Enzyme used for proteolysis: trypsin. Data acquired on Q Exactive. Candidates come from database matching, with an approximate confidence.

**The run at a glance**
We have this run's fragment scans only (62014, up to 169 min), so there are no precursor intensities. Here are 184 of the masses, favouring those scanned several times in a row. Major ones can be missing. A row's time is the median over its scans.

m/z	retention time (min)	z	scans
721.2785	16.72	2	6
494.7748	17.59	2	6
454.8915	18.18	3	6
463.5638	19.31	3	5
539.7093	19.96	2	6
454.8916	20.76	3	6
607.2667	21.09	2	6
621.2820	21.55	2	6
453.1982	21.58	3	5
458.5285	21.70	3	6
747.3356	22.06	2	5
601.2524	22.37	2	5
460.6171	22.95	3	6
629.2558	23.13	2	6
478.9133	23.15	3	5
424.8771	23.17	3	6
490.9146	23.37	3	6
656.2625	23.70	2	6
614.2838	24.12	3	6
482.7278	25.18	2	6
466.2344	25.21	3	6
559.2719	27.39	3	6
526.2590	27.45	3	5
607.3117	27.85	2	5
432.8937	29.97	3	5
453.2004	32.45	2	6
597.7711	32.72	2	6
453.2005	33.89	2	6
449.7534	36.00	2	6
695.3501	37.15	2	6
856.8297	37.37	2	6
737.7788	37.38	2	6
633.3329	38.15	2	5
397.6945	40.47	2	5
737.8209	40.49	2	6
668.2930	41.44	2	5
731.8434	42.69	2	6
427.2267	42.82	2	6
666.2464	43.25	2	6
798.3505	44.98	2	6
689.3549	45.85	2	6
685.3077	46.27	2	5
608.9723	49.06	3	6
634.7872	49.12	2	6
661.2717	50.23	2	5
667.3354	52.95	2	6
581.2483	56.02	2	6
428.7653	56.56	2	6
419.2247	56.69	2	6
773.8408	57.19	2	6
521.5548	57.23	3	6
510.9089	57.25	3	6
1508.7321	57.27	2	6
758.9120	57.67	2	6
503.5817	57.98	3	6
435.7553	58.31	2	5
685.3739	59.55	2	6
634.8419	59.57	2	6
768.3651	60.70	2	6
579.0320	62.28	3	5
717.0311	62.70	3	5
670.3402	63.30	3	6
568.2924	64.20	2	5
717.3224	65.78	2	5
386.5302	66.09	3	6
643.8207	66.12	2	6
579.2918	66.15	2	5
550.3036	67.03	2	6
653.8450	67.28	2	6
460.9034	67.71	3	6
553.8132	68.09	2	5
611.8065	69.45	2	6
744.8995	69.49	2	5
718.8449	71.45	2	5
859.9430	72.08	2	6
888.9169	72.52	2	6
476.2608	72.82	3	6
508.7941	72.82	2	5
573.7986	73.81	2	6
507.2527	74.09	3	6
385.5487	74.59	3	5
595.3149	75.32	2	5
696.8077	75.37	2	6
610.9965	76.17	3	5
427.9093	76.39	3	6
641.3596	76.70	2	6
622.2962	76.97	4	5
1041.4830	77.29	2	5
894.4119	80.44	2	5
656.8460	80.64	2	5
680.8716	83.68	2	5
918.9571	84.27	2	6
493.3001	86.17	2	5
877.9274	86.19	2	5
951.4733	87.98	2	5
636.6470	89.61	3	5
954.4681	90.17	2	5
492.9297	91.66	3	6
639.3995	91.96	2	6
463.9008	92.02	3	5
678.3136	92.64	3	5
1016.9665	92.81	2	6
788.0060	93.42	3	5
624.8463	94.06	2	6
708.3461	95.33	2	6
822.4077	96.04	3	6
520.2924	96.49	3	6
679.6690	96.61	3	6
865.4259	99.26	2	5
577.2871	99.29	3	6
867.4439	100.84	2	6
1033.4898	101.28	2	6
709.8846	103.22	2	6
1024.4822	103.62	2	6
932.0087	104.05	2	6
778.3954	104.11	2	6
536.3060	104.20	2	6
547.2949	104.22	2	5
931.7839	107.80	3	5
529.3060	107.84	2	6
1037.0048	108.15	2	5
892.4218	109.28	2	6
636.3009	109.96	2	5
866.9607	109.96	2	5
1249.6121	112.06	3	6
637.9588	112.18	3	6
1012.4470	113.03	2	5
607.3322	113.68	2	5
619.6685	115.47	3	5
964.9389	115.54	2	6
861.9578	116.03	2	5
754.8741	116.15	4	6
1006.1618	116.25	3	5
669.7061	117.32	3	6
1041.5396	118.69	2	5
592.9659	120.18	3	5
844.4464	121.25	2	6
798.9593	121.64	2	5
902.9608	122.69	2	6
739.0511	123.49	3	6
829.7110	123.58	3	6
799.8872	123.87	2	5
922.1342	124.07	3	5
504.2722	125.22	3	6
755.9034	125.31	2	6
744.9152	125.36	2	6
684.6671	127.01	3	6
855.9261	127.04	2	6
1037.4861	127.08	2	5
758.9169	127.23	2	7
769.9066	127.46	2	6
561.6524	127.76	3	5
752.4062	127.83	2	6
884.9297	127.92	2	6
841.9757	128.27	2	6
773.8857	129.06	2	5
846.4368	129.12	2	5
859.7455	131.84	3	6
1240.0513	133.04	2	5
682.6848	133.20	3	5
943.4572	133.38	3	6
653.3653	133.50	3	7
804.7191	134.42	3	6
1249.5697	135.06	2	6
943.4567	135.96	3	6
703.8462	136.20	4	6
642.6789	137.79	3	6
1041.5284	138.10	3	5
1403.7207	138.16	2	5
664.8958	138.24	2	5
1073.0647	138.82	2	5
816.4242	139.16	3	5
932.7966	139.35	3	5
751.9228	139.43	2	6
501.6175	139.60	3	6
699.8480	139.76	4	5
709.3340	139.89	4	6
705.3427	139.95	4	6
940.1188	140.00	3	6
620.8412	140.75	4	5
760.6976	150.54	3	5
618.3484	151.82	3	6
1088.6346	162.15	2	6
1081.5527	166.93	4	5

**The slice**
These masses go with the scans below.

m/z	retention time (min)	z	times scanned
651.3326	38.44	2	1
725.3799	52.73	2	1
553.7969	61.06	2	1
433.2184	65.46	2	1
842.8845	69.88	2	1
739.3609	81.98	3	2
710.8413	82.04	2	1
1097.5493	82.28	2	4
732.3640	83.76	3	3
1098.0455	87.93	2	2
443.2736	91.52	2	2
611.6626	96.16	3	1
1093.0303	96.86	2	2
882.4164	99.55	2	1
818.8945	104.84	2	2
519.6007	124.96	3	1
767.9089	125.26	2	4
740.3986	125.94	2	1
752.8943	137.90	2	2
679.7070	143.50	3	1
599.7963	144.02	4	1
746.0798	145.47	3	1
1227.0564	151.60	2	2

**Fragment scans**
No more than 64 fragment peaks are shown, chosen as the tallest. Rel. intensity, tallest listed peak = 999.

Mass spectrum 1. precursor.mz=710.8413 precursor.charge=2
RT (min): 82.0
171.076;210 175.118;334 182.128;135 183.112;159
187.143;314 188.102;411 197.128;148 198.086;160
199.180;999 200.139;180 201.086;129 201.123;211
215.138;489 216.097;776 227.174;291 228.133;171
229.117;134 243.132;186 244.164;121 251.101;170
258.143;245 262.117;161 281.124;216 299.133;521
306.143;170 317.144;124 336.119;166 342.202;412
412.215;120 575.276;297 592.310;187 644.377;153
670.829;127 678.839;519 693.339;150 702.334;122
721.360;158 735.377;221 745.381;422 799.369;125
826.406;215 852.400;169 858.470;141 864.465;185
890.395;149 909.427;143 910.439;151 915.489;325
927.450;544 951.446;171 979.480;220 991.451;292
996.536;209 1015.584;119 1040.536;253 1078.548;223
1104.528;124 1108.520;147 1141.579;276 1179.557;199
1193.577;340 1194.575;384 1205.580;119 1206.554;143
Candidate: NTTITGLEM(ox)FQK with a sodium ion in place of a proton (+21.982 Da) (unlocalised), 40%
Annotation: a2 (188.102) | b2-H2O (198.086) | b2 (216.097) | y2-NH3 (258.143) | b3-H2O (299.133) | b3 (317.144) | b4-H2O (412.215) | prec-CH4SO^2+ (678.839) | prec-NH3^2+ (702.334) | y7-CH4SO (826.406) | b8 (852.400) | y7 (890.395) | y8-CH4SO (927.450) | y8 (991.451) | y9-CH4SO (1040.536) | y9 (1104.528) | y10-CH4SO (1141.579) | y10 (1205.580)

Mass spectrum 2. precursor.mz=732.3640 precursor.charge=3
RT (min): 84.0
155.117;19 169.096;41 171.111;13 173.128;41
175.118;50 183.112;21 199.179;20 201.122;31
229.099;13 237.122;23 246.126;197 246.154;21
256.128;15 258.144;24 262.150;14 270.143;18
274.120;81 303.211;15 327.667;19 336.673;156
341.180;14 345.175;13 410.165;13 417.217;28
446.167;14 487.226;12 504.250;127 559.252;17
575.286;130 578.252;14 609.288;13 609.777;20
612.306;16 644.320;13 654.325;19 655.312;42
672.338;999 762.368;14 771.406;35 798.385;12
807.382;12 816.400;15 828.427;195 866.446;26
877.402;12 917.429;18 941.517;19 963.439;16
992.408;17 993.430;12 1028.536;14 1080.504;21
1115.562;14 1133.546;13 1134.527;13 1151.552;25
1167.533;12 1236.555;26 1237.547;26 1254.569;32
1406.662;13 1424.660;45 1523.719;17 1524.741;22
Candidate: C(cam)LN(deam)GLKETYSSLGVPASGNAR, 95%
Annotation: internal PA (169.096) | internal GL (171.111) | internal SL-CO (173.128) | y1 (175.118) | internal SL-H2O (183.112) | internal SL (201.122) | a2 (246.126) | y2 (246.154) | internal PAS (256.128) | internal KE (258.144) | b2 (274.120) | y7-H2O^2+ (327.667) | y7^2+ (336.673) | internal SSLG (345.175) | y4 (417.217) | b4 (446.167) | y5-NH3 (487.226) | y5 (504.250) | b5 (559.252) | y6 (575.286) | y7-H2O (654.325) | y7-NH3 (655.312) | y7 (672.338) | b14^2+ (762.368) | y8 (771.406) | b7-H2O (798.385) | y9 (828.427) | y17-H2O^2+ (866.446) | b8 (917.429) | y10 (941.517) | y11 (1028.536) | b9 (1080.504) | y12 (1115.562) | b10 (1167.533) | b11-H2O (1236.555) | b11-NH3 (1237.547) | b11 (1254.569) | b13-H2O (1406.662) | b13 (1424.660) | b14 (1523.719)

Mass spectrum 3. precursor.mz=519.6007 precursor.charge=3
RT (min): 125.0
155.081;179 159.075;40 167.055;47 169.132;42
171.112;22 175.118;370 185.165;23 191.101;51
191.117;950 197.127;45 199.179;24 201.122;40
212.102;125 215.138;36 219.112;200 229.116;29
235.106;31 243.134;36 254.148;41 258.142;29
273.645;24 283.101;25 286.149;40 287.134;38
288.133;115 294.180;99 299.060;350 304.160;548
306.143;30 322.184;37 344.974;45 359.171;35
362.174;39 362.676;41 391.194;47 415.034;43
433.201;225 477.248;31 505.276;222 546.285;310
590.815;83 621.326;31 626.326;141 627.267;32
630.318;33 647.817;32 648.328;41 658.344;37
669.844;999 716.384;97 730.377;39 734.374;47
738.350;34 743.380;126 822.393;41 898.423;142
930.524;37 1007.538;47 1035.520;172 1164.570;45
Candidate: AFSAVELTGIIEER plus a sodium ion in place of a proton (+21.982 Da), site not determined, 90%
Annotation: internal SA (159.075) | internal AV (171.112) | y1 (175.118) | a2 (191.117) | internal LT-H2O (197.127) | internal LT (215.138) | b2 (219.112) | internal FS (235.106) | internal IE (243.134) | internal SAV (258.142) | y4^2+ (273.645) | y2-H2O (286.149) | y2-NH3 (287.134) | b3-H2O (288.133) | y2 (304.160) | b3 (306.143) | b4-H2O (359.171) | y3 (433.201) | y4 (546.285) | y10^2+ (590.815) | y11^2+ (626.326) | b6 (627.267) | y12^2+ (669.844) | y6 (716.384) | y13-H2O^2+ (734.374) | y13^2+ (743.380) | b9 (898.423) | y8 (930.524)

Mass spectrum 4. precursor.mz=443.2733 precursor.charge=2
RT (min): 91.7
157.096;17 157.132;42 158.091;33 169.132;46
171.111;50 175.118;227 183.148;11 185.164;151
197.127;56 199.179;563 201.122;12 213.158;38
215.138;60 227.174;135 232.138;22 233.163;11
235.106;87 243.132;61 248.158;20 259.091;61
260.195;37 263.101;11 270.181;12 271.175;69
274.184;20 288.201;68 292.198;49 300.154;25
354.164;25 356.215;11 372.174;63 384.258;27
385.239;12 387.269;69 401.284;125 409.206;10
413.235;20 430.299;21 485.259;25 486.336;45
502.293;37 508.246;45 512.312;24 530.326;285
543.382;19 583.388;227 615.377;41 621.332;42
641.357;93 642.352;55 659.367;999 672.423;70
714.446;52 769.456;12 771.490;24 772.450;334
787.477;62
Candidate: LLEELLR, 15% or LLEEIIR, 15% or ILEEIIR, 15% or LLEELIR, 15%
The sequence fits with Ile and with Leu.
Annotation (top candidate): y1-NH3 (158.091) | y1 (175.118) | a2 (199.179) | internal LE-CO (215.138) | b2 (227.174) | internal LE (243.132) | internal EE (259.091) | y2-NH3 (271.175) | y2 (288.201) | internal LEE-H2O (354.164) | b3 (356.215) | internal LEE (372.174) | y3-NH3 (384.258) | y3 (401.284) | b4 (485.259) | y4-H2O (512.312) | y4 (530.326) | y5-H2O (641.357) | y5 (659.367) | y6 (772.450)

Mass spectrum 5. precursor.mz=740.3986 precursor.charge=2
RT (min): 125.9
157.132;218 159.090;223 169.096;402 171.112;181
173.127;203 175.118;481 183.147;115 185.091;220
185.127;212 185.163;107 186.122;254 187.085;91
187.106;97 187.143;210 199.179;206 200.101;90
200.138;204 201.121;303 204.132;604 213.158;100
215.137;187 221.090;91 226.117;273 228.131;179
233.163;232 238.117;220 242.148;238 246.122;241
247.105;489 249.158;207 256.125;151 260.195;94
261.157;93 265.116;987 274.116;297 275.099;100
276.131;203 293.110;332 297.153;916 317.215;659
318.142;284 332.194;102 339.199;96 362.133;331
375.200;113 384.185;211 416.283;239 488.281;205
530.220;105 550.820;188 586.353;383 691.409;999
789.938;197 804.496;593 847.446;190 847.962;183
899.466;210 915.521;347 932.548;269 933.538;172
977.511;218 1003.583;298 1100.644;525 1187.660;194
Candidate: no confident match

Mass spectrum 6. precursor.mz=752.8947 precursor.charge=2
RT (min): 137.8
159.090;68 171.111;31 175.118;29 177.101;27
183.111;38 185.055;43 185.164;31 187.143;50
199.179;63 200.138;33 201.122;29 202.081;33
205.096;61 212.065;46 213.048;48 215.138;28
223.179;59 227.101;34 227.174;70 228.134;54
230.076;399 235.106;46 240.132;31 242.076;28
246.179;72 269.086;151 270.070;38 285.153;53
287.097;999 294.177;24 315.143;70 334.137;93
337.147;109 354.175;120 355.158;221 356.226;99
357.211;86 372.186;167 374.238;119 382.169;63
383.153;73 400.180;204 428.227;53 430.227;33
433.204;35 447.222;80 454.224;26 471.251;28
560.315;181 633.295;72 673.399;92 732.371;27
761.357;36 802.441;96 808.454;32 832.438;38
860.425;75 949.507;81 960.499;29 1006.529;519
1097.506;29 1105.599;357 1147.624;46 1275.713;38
Candidate: DNGLVGFELWQVK, 99%
Annotation: Imm-W (159.090) | internal GL (171.111) | internal GF-CO (177.101) | internal QV-CO (200.138) | a2 (202.081) | internal GF (205.096) | b2-H2O (212.065) | b2-NH3 (213.048) | internal QV (228.134) | b2 (230.076) | y2 (246.179) | b3-H2O (269.086) | b3-NH3 (270.070) | internal NGL (285.153) | b3 (287.097) | internal WQ (315.143) | internal GFE (334.137) | y3-H2O (356.226) | y3-NH3 (357.211) | a4 (372.186) | y3 (374.238) | b4-H2O (382.169) | b4-NH3 (383.153) | b4 (400.180) | internal LWQ (428.227) | internal VGFE (433.204) | internal GFEL (447.222) | y4 (560.315) | y5 (673.399) | y6 (802.441) | y7 (949.507) | y8 (1006.529) | y9 (1105.599) | y11 (1275.713)

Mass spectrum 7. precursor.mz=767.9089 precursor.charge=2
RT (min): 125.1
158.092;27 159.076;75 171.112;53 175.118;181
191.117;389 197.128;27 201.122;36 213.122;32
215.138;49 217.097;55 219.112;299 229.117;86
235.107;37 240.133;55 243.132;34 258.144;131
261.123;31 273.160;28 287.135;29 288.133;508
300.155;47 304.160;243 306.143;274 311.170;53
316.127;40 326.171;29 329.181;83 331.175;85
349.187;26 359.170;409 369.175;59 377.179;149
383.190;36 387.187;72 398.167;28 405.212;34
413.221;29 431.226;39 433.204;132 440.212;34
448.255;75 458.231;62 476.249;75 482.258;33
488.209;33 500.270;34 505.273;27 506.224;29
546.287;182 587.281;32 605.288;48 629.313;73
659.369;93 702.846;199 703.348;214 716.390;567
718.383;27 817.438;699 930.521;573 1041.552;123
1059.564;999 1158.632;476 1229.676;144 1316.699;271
Compared with scan 3, this peptide measures about 21.98 Da lighter. The peaks in common include that scan's b2, b3, y1, y2, y3, y4, y6 and y8. Shifted by that mass: that scan's b6 to 605.288.
Candidate: AFSAVELTGIIEER, 99%
Annotation: y1-NH3 (158.092) | internal SA (159.076) | internal AV (171.112) | y1 (175.118) | a2 (191.117) | internal LT-H2O (197.128) | internal VE-CO (201.122) | internal LT (215.138) | internal FS-H2O (217.097) | b2 (219.112) | internal VE (229.117) | internal FS (235.107) | internal SAV-H2O (240.133) | internal EL (243.132) | internal SAV (258.144) | y2-NH3 (287.135) | b3-H2O (288.133) | internal AVE (300.155) | y2 (304.160) | b3 (306.143) | a4 (349.187) | b4-H2O (359.170) | b4 (377.179) | internal SAVE (387.187) | internal FSAV (405.212) | y3 (433.204) | a5 (448.255) | b5 (476.249) | y4 (546.287) | b6-H2O (587.281) | b6 (605.288) | y5 (659.369) | y6 (716.390) | y7 (817.438) | y8 (930.521) | y9-H2O (1041.552) | y9 (1059.564) | y10 (1158.632) | y11 (1229.676) | y12 (1316.699)

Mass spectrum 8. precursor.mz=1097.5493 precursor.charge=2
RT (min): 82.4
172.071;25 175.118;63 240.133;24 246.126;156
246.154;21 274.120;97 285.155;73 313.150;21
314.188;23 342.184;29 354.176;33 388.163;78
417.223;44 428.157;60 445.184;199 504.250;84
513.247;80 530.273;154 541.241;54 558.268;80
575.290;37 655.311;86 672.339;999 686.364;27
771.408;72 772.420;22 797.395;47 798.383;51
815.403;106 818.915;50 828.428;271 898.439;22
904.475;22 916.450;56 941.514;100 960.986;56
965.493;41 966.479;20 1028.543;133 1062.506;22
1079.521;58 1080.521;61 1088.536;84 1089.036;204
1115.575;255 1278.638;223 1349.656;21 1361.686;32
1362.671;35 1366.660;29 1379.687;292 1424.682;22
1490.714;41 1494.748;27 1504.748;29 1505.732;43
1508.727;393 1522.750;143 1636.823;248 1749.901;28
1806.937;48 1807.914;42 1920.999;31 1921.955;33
Compared with scan 2, this peptide measures about 0.99 Da lighter. Shared peaks include scan 2's y5, y6, y7, y8, y9, y10, y11 and y12. Moved by the same mass: scan 2's b4 to 445.184, b5 to 558.268, b8 to 916.450, b9 to 1079.521, b14 to 1522.750.
Candidate: C(cam)LNGLKETYSSLGVPASGNAR, 99%
Annotation: internal NG (172.071) | y1 (175.118) | a2 (246.126) | y2 (246.154) | b2 (274.120) | internal LNG (285.155) | internal PASG (313.150) | y3-H2O (342.184) | b3 (388.163) | y4 (417.223) | b4-NH3 (428.157) | b4 (445.184) | y5 (504.250) | a5 (530.273) | b5-NH3 (541.241) | b5 (558.268) | y6 (575.290) | y7-NH3 (655.311) | y7 (672.339) | b6 (686.364) | y8 (771.408) | b7-H2O (797.395) | b7-NH3 (798.383) | b7 (815.403) | y16^2+ (818.915) | y9 (828.428) | b8-H2O (898.439) | b8 (916.450) | y10 (941.514) | y19^2+ (960.986) | y11 (1028.543) | b9 (1079.521) | b9 iso1 (1080.521) | prec-H2O^2+ (1088.536) | prec-NH3^2+ (1089.036) | y12 (1115.575) | y13 (1278.638) | y14-H2O (1361.686) | y14-NH3 (1362.671) | b12 (1366.660) | y14 (1379.687) | y15-H2O (1490.714) | a14 (1494.748) | b14-H2O (1504.748) | b14-NH3 (1505.732) | y15 (1508.727) | b14 (1522.750) | y16 (1636.823) | y17 (1749.901) | y18 (1806.937)

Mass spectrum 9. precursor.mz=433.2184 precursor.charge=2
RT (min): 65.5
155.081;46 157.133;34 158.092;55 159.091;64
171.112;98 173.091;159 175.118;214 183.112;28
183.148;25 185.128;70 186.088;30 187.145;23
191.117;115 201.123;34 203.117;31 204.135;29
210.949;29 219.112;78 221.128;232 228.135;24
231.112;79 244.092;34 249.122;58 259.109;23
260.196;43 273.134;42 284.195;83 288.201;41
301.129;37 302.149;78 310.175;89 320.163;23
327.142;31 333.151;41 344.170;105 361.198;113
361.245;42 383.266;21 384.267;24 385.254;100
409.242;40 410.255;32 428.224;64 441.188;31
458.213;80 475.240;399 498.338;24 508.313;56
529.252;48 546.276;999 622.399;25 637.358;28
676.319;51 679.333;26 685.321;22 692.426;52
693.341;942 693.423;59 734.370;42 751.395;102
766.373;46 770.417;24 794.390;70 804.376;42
Candidate: ATFANWR, 99%
Annotation: b2-H2O (155.081) | y1-NH3 (158.092) | Imm-W (159.091) | b2 (173.091) | y1 (175.118) | internal AN (186.088) | internal FA-CO (191.117) | internal FA (219.112) | internal TF-CO (221.128) | internal TF-H2O (231.112) | internal TF (249.122) | internal NW-CO (273.134) | internal NW (301.129) | b3-H2O (302.149) | b3 (320.163) | y2-NH3 (344.170) | y2 (361.198) | y3-NH3 (458.213) | y3 (475.240) | y4-NH3 (529.252) | y4 (546.276) | y5-NH3 (676.319) | y5 (693.341) | y6 (794.390)

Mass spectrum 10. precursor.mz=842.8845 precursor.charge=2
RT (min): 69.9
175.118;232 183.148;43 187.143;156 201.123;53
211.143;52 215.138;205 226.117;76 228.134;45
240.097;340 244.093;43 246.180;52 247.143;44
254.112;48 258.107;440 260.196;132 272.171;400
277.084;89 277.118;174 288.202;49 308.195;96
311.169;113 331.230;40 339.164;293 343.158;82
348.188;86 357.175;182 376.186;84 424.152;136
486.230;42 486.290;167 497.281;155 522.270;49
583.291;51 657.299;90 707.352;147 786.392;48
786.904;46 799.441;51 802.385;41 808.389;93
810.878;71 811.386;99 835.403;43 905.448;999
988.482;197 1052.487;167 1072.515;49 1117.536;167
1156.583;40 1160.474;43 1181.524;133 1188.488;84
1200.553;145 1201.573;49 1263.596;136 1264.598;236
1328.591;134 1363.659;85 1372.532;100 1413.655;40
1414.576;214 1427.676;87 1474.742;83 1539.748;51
Candidate: EQVFEM(ox)PTGGAAIM(diox)R, 85%
Annotation: y1 (175.118) | internal QV (228.134) | b2-H2O (240.097) | internal VF (247.143) | b2 (258.107) | internal EM(ox) (277.084) | internal FE (277.118) | b3-H2O (339.164) | b3 (357.175) | internal VFE (376.186) | internal FEM(ox) (424.152) | b4-H2O (486.230) | y4 (522.270) | y7 (707.352) | y8 (808.389) | y9 (905.448) | y10-CH4SO (988.482) | y10 (1052.487) | y11 (1181.524) | y12-CH4SO (1264.598) | y12 (1328.591) | y13-CH4SO (1363.659)

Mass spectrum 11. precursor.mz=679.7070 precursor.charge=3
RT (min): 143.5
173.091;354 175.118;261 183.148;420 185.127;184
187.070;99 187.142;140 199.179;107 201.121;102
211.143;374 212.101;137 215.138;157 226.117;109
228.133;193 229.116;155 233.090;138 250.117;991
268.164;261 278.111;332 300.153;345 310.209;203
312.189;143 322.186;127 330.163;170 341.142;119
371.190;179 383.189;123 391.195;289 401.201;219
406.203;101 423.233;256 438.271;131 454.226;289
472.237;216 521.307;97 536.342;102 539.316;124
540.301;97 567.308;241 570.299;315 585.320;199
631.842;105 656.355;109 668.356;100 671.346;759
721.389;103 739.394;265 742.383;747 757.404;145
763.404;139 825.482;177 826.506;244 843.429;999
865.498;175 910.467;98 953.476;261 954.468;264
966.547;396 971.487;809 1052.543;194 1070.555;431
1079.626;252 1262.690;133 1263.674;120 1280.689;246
Candidate: ATLDALATPIVQTATFTFR, 99%
Annotation: b2 (173.091) | y1 (175.118) | internal PI-CO (183.148) | internal AL (185.127) | internal DA (187.070) | internal TL-CO (187.142) | internal LD-CO (201.121) | internal PI (211.143) | internal TL (215.138) | internal VQ (228.133) | internal LD (229.116) | b3-H2O (268.164) | internal LDA (300.153) | internal PIV (310.209) | internal TPI (312.189) | y2 (322.186) | internal TLD (330.163) | internal DALA (371.190) | b4-H2O (383.189) | b4 (401.201) | y3-NH3 (406.203) | y3 (423.233) | internal PIVQ (438.271) | b5-H2O (454.226) | b5 (472.237) | internal PIVQT (539.316) | b6-H2O (567.308) | y4 (570.299) | b6 (585.320) | y11-H2O^2+ (631.842) | b7 (656.355) | y5 (671.346) | b8-H2O (739.394) | y6 (742.383) | b8 (757.404) | y7 (843.429) | y8-H2O (953.476) | y8-NH3 (954.468) | y8 (971.487) | y9-H2O (1052.543) | y9 (1070.555) | y11-H2O (1262.690) | y11-NH3 (1263.674) | y11 (1280.689)

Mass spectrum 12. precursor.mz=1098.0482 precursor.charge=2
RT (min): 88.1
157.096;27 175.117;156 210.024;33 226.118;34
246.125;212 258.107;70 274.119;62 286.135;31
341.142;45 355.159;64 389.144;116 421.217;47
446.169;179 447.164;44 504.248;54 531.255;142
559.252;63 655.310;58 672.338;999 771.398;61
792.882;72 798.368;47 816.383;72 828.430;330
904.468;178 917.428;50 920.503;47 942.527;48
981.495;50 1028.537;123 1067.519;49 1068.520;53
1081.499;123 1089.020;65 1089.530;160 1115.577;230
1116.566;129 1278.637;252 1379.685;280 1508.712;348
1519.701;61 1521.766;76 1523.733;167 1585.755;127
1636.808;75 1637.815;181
The same neutral mass as scan 2, at another charge, but 4 min later. Shared peaks include that scan's b14, y1, y5, y7, y8, y9, y11 and y12.
Candidate: C(cam)LN(deam)GLKETYSSLGVPASGNAR, 99%
Annotation: internal GV (157.096) | y1 (175.117) | a2 (246.125) | b2 (274.119) | internal LN(deam)G (286.135) | b3 (389.144) | b4 (446.169) | y5 (504.248) | a5 (531.255) | b5 (559.252) | y7-NH3 (655.310) | y7 (672.338) | y8 (771.398) | b7-H2O (798.368) | b7 (816.383) | y9 (828.430) | b8 (917.428) | y11 (1028.537) | prec-H2O^2+ (1089.020) | prec-NH3^2+ (1089.530) | y12 (1115.577) | y13 (1278.637) | y14 (1379.685) | y15 (1508.712) | b14 (1523.733) | y16 (1636.808)

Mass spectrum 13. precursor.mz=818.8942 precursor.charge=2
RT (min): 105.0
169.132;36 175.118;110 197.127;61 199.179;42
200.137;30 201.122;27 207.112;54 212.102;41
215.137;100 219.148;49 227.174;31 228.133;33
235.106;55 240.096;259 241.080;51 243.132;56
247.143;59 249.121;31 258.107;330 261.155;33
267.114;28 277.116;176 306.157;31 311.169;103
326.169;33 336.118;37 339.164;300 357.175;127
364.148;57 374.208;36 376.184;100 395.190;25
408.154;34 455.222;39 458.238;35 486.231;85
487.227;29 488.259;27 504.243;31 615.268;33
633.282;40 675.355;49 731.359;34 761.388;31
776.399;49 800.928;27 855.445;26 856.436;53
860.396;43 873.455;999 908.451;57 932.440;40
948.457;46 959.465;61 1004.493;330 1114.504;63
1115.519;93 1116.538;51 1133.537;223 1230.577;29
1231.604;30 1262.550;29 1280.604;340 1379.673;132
Against scan 10, this peptide measures about 47.98 Da lighter. Recurring here: that scan's b2, b3 and y1. Moved by the same mass: that scan's y10 to 1004.493, y11 to 1133.537, y12 to 1280.604.
Candidate: EQVFEMPTGGAAIMR, 99%
Annotation: y1 (175.118) | internal QV-CO (200.137) | internal VF-CO (219.148) | internal QV (228.133) | b2-H2O (240.096) | b2-NH3 (241.080) | internal VF (247.143) | internal FE-CO (249.121) | b2 (258.107) | internal FE (277.116) | y2 (306.157) | b3-H2O (339.164) | b3 (357.175) | internal VFE (376.184) | internal FEM (408.154) | internal PTGGAA (455.222) | b4-H2O (486.231) | b4 (504.243) | b5-H2O (615.268) | b5 (633.282) | y7 (675.355) | y8 (776.399) | y9-H2O (855.445) | y9-NH3 (856.436) | y9 (873.455) | y10 (1004.493) | y11-H2O (1115.519) | y11 (1133.537) | y12 (1280.604) | y13 (1379.673)

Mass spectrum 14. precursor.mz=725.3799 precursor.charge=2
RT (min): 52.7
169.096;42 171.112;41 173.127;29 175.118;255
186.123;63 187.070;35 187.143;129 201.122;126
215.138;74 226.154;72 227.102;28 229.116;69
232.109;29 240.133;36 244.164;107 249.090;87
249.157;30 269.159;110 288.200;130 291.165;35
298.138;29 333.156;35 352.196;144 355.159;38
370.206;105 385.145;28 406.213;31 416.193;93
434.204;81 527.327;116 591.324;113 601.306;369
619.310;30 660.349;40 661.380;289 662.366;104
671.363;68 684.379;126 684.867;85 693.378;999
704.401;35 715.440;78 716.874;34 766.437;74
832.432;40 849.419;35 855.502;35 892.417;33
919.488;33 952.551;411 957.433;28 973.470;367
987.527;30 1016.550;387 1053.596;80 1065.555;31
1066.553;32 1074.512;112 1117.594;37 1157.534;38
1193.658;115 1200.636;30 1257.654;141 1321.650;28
Candidate: KGM(ox)TPSQIGVM(ox)LR, 99%
Annotation: b2-NH3 (169.096) | y1 (175.118) | b2 (186.123) | b3-CH4SO (269.159) | y2 (288.200) | b3 (333.156) | b4-CH4SO (370.206) | b4-H2O (416.193) | b4 (434.204) | y5-CH4SO (527.327) | y5 (591.324) | prec-CH4SO^2+ (693.378) | y6 (704.401) | y8-CH4SO (855.502) | y8 (919.488) | y9-CH4SO (952.551) | y9 (1016.550) | y10-CH4SO (1053.596) | y10 (1117.594) | y11-CH4SO (1200.636) | y12-CH4SO (1257.654) | y12 (1321.650)

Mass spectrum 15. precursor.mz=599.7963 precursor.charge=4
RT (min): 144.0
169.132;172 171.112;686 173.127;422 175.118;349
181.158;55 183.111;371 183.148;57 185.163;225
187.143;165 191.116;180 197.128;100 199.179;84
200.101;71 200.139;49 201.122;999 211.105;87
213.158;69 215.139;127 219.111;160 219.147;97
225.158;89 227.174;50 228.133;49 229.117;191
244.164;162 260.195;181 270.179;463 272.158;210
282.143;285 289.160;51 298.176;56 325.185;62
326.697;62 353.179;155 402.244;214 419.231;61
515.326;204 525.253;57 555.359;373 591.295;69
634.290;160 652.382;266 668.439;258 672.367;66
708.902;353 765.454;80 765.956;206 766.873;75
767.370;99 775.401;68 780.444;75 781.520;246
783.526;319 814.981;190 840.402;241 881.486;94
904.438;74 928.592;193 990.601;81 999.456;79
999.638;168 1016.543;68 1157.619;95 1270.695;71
Candidate: EVAAFAQFGSDLDAATQHLLNR, carrying a sodium ion in place of a proton (+21.982 Da) at an undetermined site, 90%
Annotation: y1 (175.118) | a2 (201.122) | b2-H2O (211.105) | b2 (229.117) | a3 (272.158) | b3-H2O (282.143) | y2 (289.160) | y5^2+ (326.697) | b4-H2O (353.179) | y3 (402.244) | y4 (515.326) | y5 (652.382) | y14^2+ (766.873) | y14^2+ iso1 (767.370) | y6 (780.444) | y15^2+ (840.402) | y7 (881.486) | y16^2+ (904.438)

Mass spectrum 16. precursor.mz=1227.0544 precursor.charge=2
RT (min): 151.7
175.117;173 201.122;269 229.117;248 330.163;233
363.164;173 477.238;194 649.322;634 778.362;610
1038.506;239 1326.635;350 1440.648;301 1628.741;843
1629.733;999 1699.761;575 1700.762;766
Candidate: no reliable match

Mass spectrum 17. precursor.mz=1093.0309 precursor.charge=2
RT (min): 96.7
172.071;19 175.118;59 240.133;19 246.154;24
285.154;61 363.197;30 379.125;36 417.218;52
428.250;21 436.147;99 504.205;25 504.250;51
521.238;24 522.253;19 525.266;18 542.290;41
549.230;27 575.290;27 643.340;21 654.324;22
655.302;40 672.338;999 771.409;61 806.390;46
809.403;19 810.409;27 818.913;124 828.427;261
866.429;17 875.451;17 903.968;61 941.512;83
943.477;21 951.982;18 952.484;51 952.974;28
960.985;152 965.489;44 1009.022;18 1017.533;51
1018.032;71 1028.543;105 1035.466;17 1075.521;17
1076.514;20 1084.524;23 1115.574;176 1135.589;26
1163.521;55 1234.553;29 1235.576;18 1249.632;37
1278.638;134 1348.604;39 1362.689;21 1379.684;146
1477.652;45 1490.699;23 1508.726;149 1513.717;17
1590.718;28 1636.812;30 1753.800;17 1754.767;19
Against scan 8, the neutral mass is about 9.04 Da lighter. Shared peaks include scan 8's y11, y12, y13, y14, y15, y16, y16^2+ and y19^2+. Moved by the same mass: that scan's b3 to 379.125, b4 to 436.147, b5 to 549.230, b14 to 1513.717.
Candidate: C(triox)LNGLKETYSSLGVPASGNAR, 90%
Annotation: internal NG (172.071) | y1 (175.118) | y2 (246.154) | internal LNG (285.154) | b3 (379.125) | y4 (417.218) | internal GLKE (428.250) | b4 (436.147) | y5 (504.250) | a5 (521.238) | internal KETY (522.253) | b5 (549.230) | y6 (575.290) | y7-H2O (654.324) | y7 (672.338) | y8 (771.409) | y16^2+ (818.913) | y9 (828.427) | y17^2+ (875.451) | y18^2+ (903.968) | y10 (941.512) | y19-H2O^2+ (951.982) | y19^2+ (960.985) | y20-NH3^2+ (1009.022) | y20^2+ (1017.533) | y20^2+ iso1 (1018.032) | y11 (1028.543) | y12 (1115.574) | y13 (1278.638) | y14 (1379.684) | y15 (1508.726) | b14 (1513.717) | y16 (1636.812)

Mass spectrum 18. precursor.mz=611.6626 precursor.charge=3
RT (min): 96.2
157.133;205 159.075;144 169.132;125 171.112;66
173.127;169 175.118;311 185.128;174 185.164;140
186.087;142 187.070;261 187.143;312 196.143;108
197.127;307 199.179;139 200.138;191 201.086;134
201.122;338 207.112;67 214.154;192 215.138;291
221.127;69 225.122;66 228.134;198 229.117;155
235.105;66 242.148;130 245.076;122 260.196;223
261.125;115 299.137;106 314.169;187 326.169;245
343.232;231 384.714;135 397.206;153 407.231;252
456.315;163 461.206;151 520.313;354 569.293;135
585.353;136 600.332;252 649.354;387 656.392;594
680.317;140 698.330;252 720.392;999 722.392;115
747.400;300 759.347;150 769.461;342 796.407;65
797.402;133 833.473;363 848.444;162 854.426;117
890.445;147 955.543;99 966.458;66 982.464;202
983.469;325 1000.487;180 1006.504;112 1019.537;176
Candidate: QLTKDEVGEIAEIM(ox)LK, 99%
Annotation: a2 (214.154) | b2-NH3 (225.122) | b2 (242.148) | y2 (260.196) | internal EIA (314.169) | b3-NH3 (326.169) | y3-CH4SO (343.232) | y3 (407.231) | y4-CH4SO (456.315) | internal AEIM(ox) (461.206) | y4 (520.313) | b5-NH3 (569.293) | y5-CH4SO (585.353) | y5 (649.354) | y6-CH4SO (656.392) | b6-NH3 (698.330) | y6 (720.392) | y14^2+ (796.407) | b7-NH3 (797.402) | y7 (833.473) | b8-NH3 (854.426) | y9-CH4SO (955.543) | b9-NH3 (983.469) | b9 (1000.487) | y9 (1019.537)

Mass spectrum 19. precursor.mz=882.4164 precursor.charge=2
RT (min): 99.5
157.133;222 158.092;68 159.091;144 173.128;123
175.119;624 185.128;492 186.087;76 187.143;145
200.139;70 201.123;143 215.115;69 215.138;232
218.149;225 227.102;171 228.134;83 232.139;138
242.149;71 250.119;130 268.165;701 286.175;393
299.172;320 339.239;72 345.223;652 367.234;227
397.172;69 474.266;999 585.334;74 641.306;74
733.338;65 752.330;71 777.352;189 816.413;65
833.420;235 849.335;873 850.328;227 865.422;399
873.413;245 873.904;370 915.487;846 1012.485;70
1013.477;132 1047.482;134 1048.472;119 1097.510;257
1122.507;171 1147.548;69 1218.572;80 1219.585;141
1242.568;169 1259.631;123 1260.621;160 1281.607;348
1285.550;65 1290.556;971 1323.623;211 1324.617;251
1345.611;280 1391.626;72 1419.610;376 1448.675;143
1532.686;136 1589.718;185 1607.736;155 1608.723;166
Candidate: LANYYSDVNIDEIGR and a sodium ion in place of a proton (+21.982 Da), position not fixed by the fragments, 90%
Annotation: a2 (157.133) | y1-NH3 (158.092) | y1 (175.119) | b2 (185.128) | internal AN (186.087) | internal NI-CO (200.139) | y2-NH3 (215.115) | internal NI (228.134) | y2 (232.139) | b3 (299.172) | y3 (345.223) | y4 (474.266) | y12^2+ (733.338) | y7 (816.413) | b7 (849.335) | prec-H2O^2+ (873.413) | prec-NH3^2+ (873.904) | y8 (915.487) | y10-NH3 (1122.507) | y11-NH3 (1285.550) | b11 (1290.556) | b12 (1419.610) | b13 (1532.686) | b14 (1589.718)

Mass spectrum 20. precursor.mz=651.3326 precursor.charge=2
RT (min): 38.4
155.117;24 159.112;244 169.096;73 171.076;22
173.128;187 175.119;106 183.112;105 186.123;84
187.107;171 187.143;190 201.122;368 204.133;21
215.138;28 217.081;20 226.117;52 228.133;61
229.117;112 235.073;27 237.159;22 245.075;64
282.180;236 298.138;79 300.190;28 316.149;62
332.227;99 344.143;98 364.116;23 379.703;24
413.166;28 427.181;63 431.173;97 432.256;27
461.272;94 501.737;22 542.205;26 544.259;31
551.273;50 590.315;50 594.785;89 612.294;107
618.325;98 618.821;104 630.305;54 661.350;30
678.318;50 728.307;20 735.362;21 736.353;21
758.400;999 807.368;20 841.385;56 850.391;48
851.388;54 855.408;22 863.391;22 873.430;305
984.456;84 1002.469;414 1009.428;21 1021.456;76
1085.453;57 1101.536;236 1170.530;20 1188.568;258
Candidate: unassigned

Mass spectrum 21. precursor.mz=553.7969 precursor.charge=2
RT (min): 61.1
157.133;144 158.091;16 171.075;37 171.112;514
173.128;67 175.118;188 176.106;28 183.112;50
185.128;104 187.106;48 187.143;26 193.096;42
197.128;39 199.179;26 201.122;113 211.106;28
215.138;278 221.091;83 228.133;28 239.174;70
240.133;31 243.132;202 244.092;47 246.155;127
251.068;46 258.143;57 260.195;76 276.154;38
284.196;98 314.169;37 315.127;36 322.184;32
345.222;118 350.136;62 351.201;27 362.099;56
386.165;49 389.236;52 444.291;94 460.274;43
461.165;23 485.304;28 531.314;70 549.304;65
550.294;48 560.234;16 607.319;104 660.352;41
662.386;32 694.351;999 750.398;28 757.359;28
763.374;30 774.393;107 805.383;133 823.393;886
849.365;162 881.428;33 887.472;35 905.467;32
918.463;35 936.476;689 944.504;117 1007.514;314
Candidate: VALESM(diox)VVAR, 90%
Annotation: internal AL-CO (157.133) | y1-NH3 (158.091) | b2 (171.112) | y1 (175.118) | internal AL (185.128) | internal LE-CO (215.138) | internal LE (243.132) | y2 (246.155) | internal SM(diox) (251.068) | b3 (284.196) | internal ALE (314.169) | y3 (345.222) | internal SM(diox)V (350.136) | y4 (444.291) | y5 (607.319) | y6 (694.351) | y7-H2O (805.383) | y7 (823.393) | y8-H2O (918.463) | y8 (936.476) | y9 (1007.514)

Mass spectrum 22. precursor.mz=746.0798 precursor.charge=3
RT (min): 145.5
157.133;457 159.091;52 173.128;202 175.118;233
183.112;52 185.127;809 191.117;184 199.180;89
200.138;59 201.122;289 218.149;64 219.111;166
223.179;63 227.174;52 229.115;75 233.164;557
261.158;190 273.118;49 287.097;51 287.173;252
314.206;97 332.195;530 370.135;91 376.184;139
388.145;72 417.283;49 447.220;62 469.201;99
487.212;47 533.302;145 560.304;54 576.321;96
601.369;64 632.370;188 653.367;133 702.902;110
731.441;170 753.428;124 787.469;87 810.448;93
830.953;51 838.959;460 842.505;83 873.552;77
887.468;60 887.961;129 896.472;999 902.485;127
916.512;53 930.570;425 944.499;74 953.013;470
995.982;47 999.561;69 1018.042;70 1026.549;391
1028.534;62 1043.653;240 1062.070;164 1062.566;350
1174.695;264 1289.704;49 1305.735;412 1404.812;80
Candidate: IAFLDGNTVMM(ox)LGKVIATVAR, 98%
Annotation: a2 (157.133) | internal TV-CO (173.128) | y1 (175.118) | internal TV-H2O (183.112) | b2 (185.127) | internal AF-CO (191.117) | internal TV (201.122) | internal AF (219.111) | internal FL-CO (233.164) | internal FL (261.158) | internal GNT (273.118) | internal DGN (287.097) | b3 (332.195) | internal FLD (376.184) | internal DGNT (388.145) | internal AFLD (447.220) | b5 (560.304) | y12^2+ (653.367) | y13^2+ (702.902) | y14^2+ (753.428) | y15^2+ (810.448) | y16^2+ (838.959) | b17-NH3^2+ (887.468) | y17-NH3^2+ (887.961) | y17^2+ (896.472) | y18-NH3^2+ (944.499) | y18^2+ (953.013) | y19-NH3^2+ (1018.042) | y19^2+ (1026.549) | y20^2+ (1062.070) | y20^2+ iso1 (1062.566) | y11 (1174.695) | y12 (1305.735) | y13 (1404.812)

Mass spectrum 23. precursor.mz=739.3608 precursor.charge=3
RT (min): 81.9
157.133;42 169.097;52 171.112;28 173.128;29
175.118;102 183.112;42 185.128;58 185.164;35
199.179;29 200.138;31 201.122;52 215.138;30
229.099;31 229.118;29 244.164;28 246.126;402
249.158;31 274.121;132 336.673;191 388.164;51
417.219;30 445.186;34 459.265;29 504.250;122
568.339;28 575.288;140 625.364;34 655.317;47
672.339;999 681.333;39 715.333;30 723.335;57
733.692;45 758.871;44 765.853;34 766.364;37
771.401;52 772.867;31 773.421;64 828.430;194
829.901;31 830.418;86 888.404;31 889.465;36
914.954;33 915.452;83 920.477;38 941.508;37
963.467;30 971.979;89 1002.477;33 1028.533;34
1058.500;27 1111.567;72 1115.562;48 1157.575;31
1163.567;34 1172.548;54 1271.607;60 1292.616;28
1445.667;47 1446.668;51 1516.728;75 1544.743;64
Against scan 8, this peptide measures about 21.98 Da heavier. Shared peaks include scan 8's y5, y6, y7, y8, y9, y10, y11 and y12. Shifted by that mass, divided by the ion's charge: that scan's b14 to 1544.743, y16^2+ to 829.901, y19^2+ to 971.979.
Candidate: C(cam)LNGLKETYSSLGVPASGNAR and a sodium ion in place of a proton (+21.982 Da), position not fixed by the fragments, 90%
Annotation: internal PA (169.097) | internal GL (171.112) | internal SL-CO (173.128) | y1 (175.118) | internal SL-H2O (183.112) | internal SL (201.122) | a2 (246.126) | b2 (274.121) | y7^2+ (336.673) | b3 (388.164) | y4 (417.219) | b4 (445.186) | y5 (504.250) | y6 (575.288) | y7-NH3 (655.317) | y7 (672.339) | y14-H2O^2+ (681.333) | b13^2+ (723.335) | prec-NH3^3+ (733.692) | y15^2+ (765.853) | y8 (771.401) | b14^2+ (772.867) | y9 (828.430) | y16^2+ (829.901) | y18^2+ (914.954) | y10 (941.508) | y19-NH3^2+ (963.467) | y19^2+ (971.979) | y11 (1028.533) | y12 (1115.562) | b13 (1445.667) | b13 iso1 (1446.668) | a14 (1516.728) | b14 (1544.743)

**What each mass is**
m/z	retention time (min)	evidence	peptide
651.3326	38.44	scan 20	unknown
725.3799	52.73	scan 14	KGM(ox)TPSQIGVM(ox)LR
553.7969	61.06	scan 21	VALESM(diox)VVAR
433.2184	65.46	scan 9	ATFANWR
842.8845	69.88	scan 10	EQVFEM(ox)PTGGAAIM(diox)R
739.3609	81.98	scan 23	C(cam)LNGLKETYSSLGVPASGNAR with a sodium ion in place of a proton (+21.982 Da); the site is not settled
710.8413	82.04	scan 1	NTTITGLEM(ox)FQK plus a sodium ion in place of a proton (+21.982 Da), site not determined (only a guess)
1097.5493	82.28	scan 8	C(cam)LNGLKETYSSLGVPASGNAR
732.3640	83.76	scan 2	C(cam)LN(deam)GLKETYSSLGVPASGNAR
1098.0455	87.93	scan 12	C(cam)LN(deam)GLKETYSSLGVPASGNAR
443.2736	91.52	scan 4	LLEELLR (only a guess)
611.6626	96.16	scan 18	QLTKDEVGEIAEIM(ox)LK
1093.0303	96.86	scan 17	C(triox)LNGLKETYSSLGVPASGNAR
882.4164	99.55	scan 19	LANYYSDVNIDEIGR with a sodium ion in place of a proton (+21.982 Da); the site is not settled
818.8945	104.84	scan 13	EQVFEMPTGGAAIMR
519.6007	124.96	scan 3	AFSAVELTGIIEER with a sodium ion in place of a proton (+21.982 Da); the site is not settled
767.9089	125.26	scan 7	AFSAVELTGIIEER
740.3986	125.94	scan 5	unknown
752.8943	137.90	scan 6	DNGLVGFELWQVK
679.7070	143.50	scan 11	ATLDALATPIVQTATFTFR
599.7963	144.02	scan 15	EVAAFAQFGSDLDAATQHLLNR, carrying a sodium ion in place of a proton (+21.982 Da) at an undetermined site
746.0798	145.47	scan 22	IAFLDGNTVMM(ox)LGKVIATVAR
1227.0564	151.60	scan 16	unknown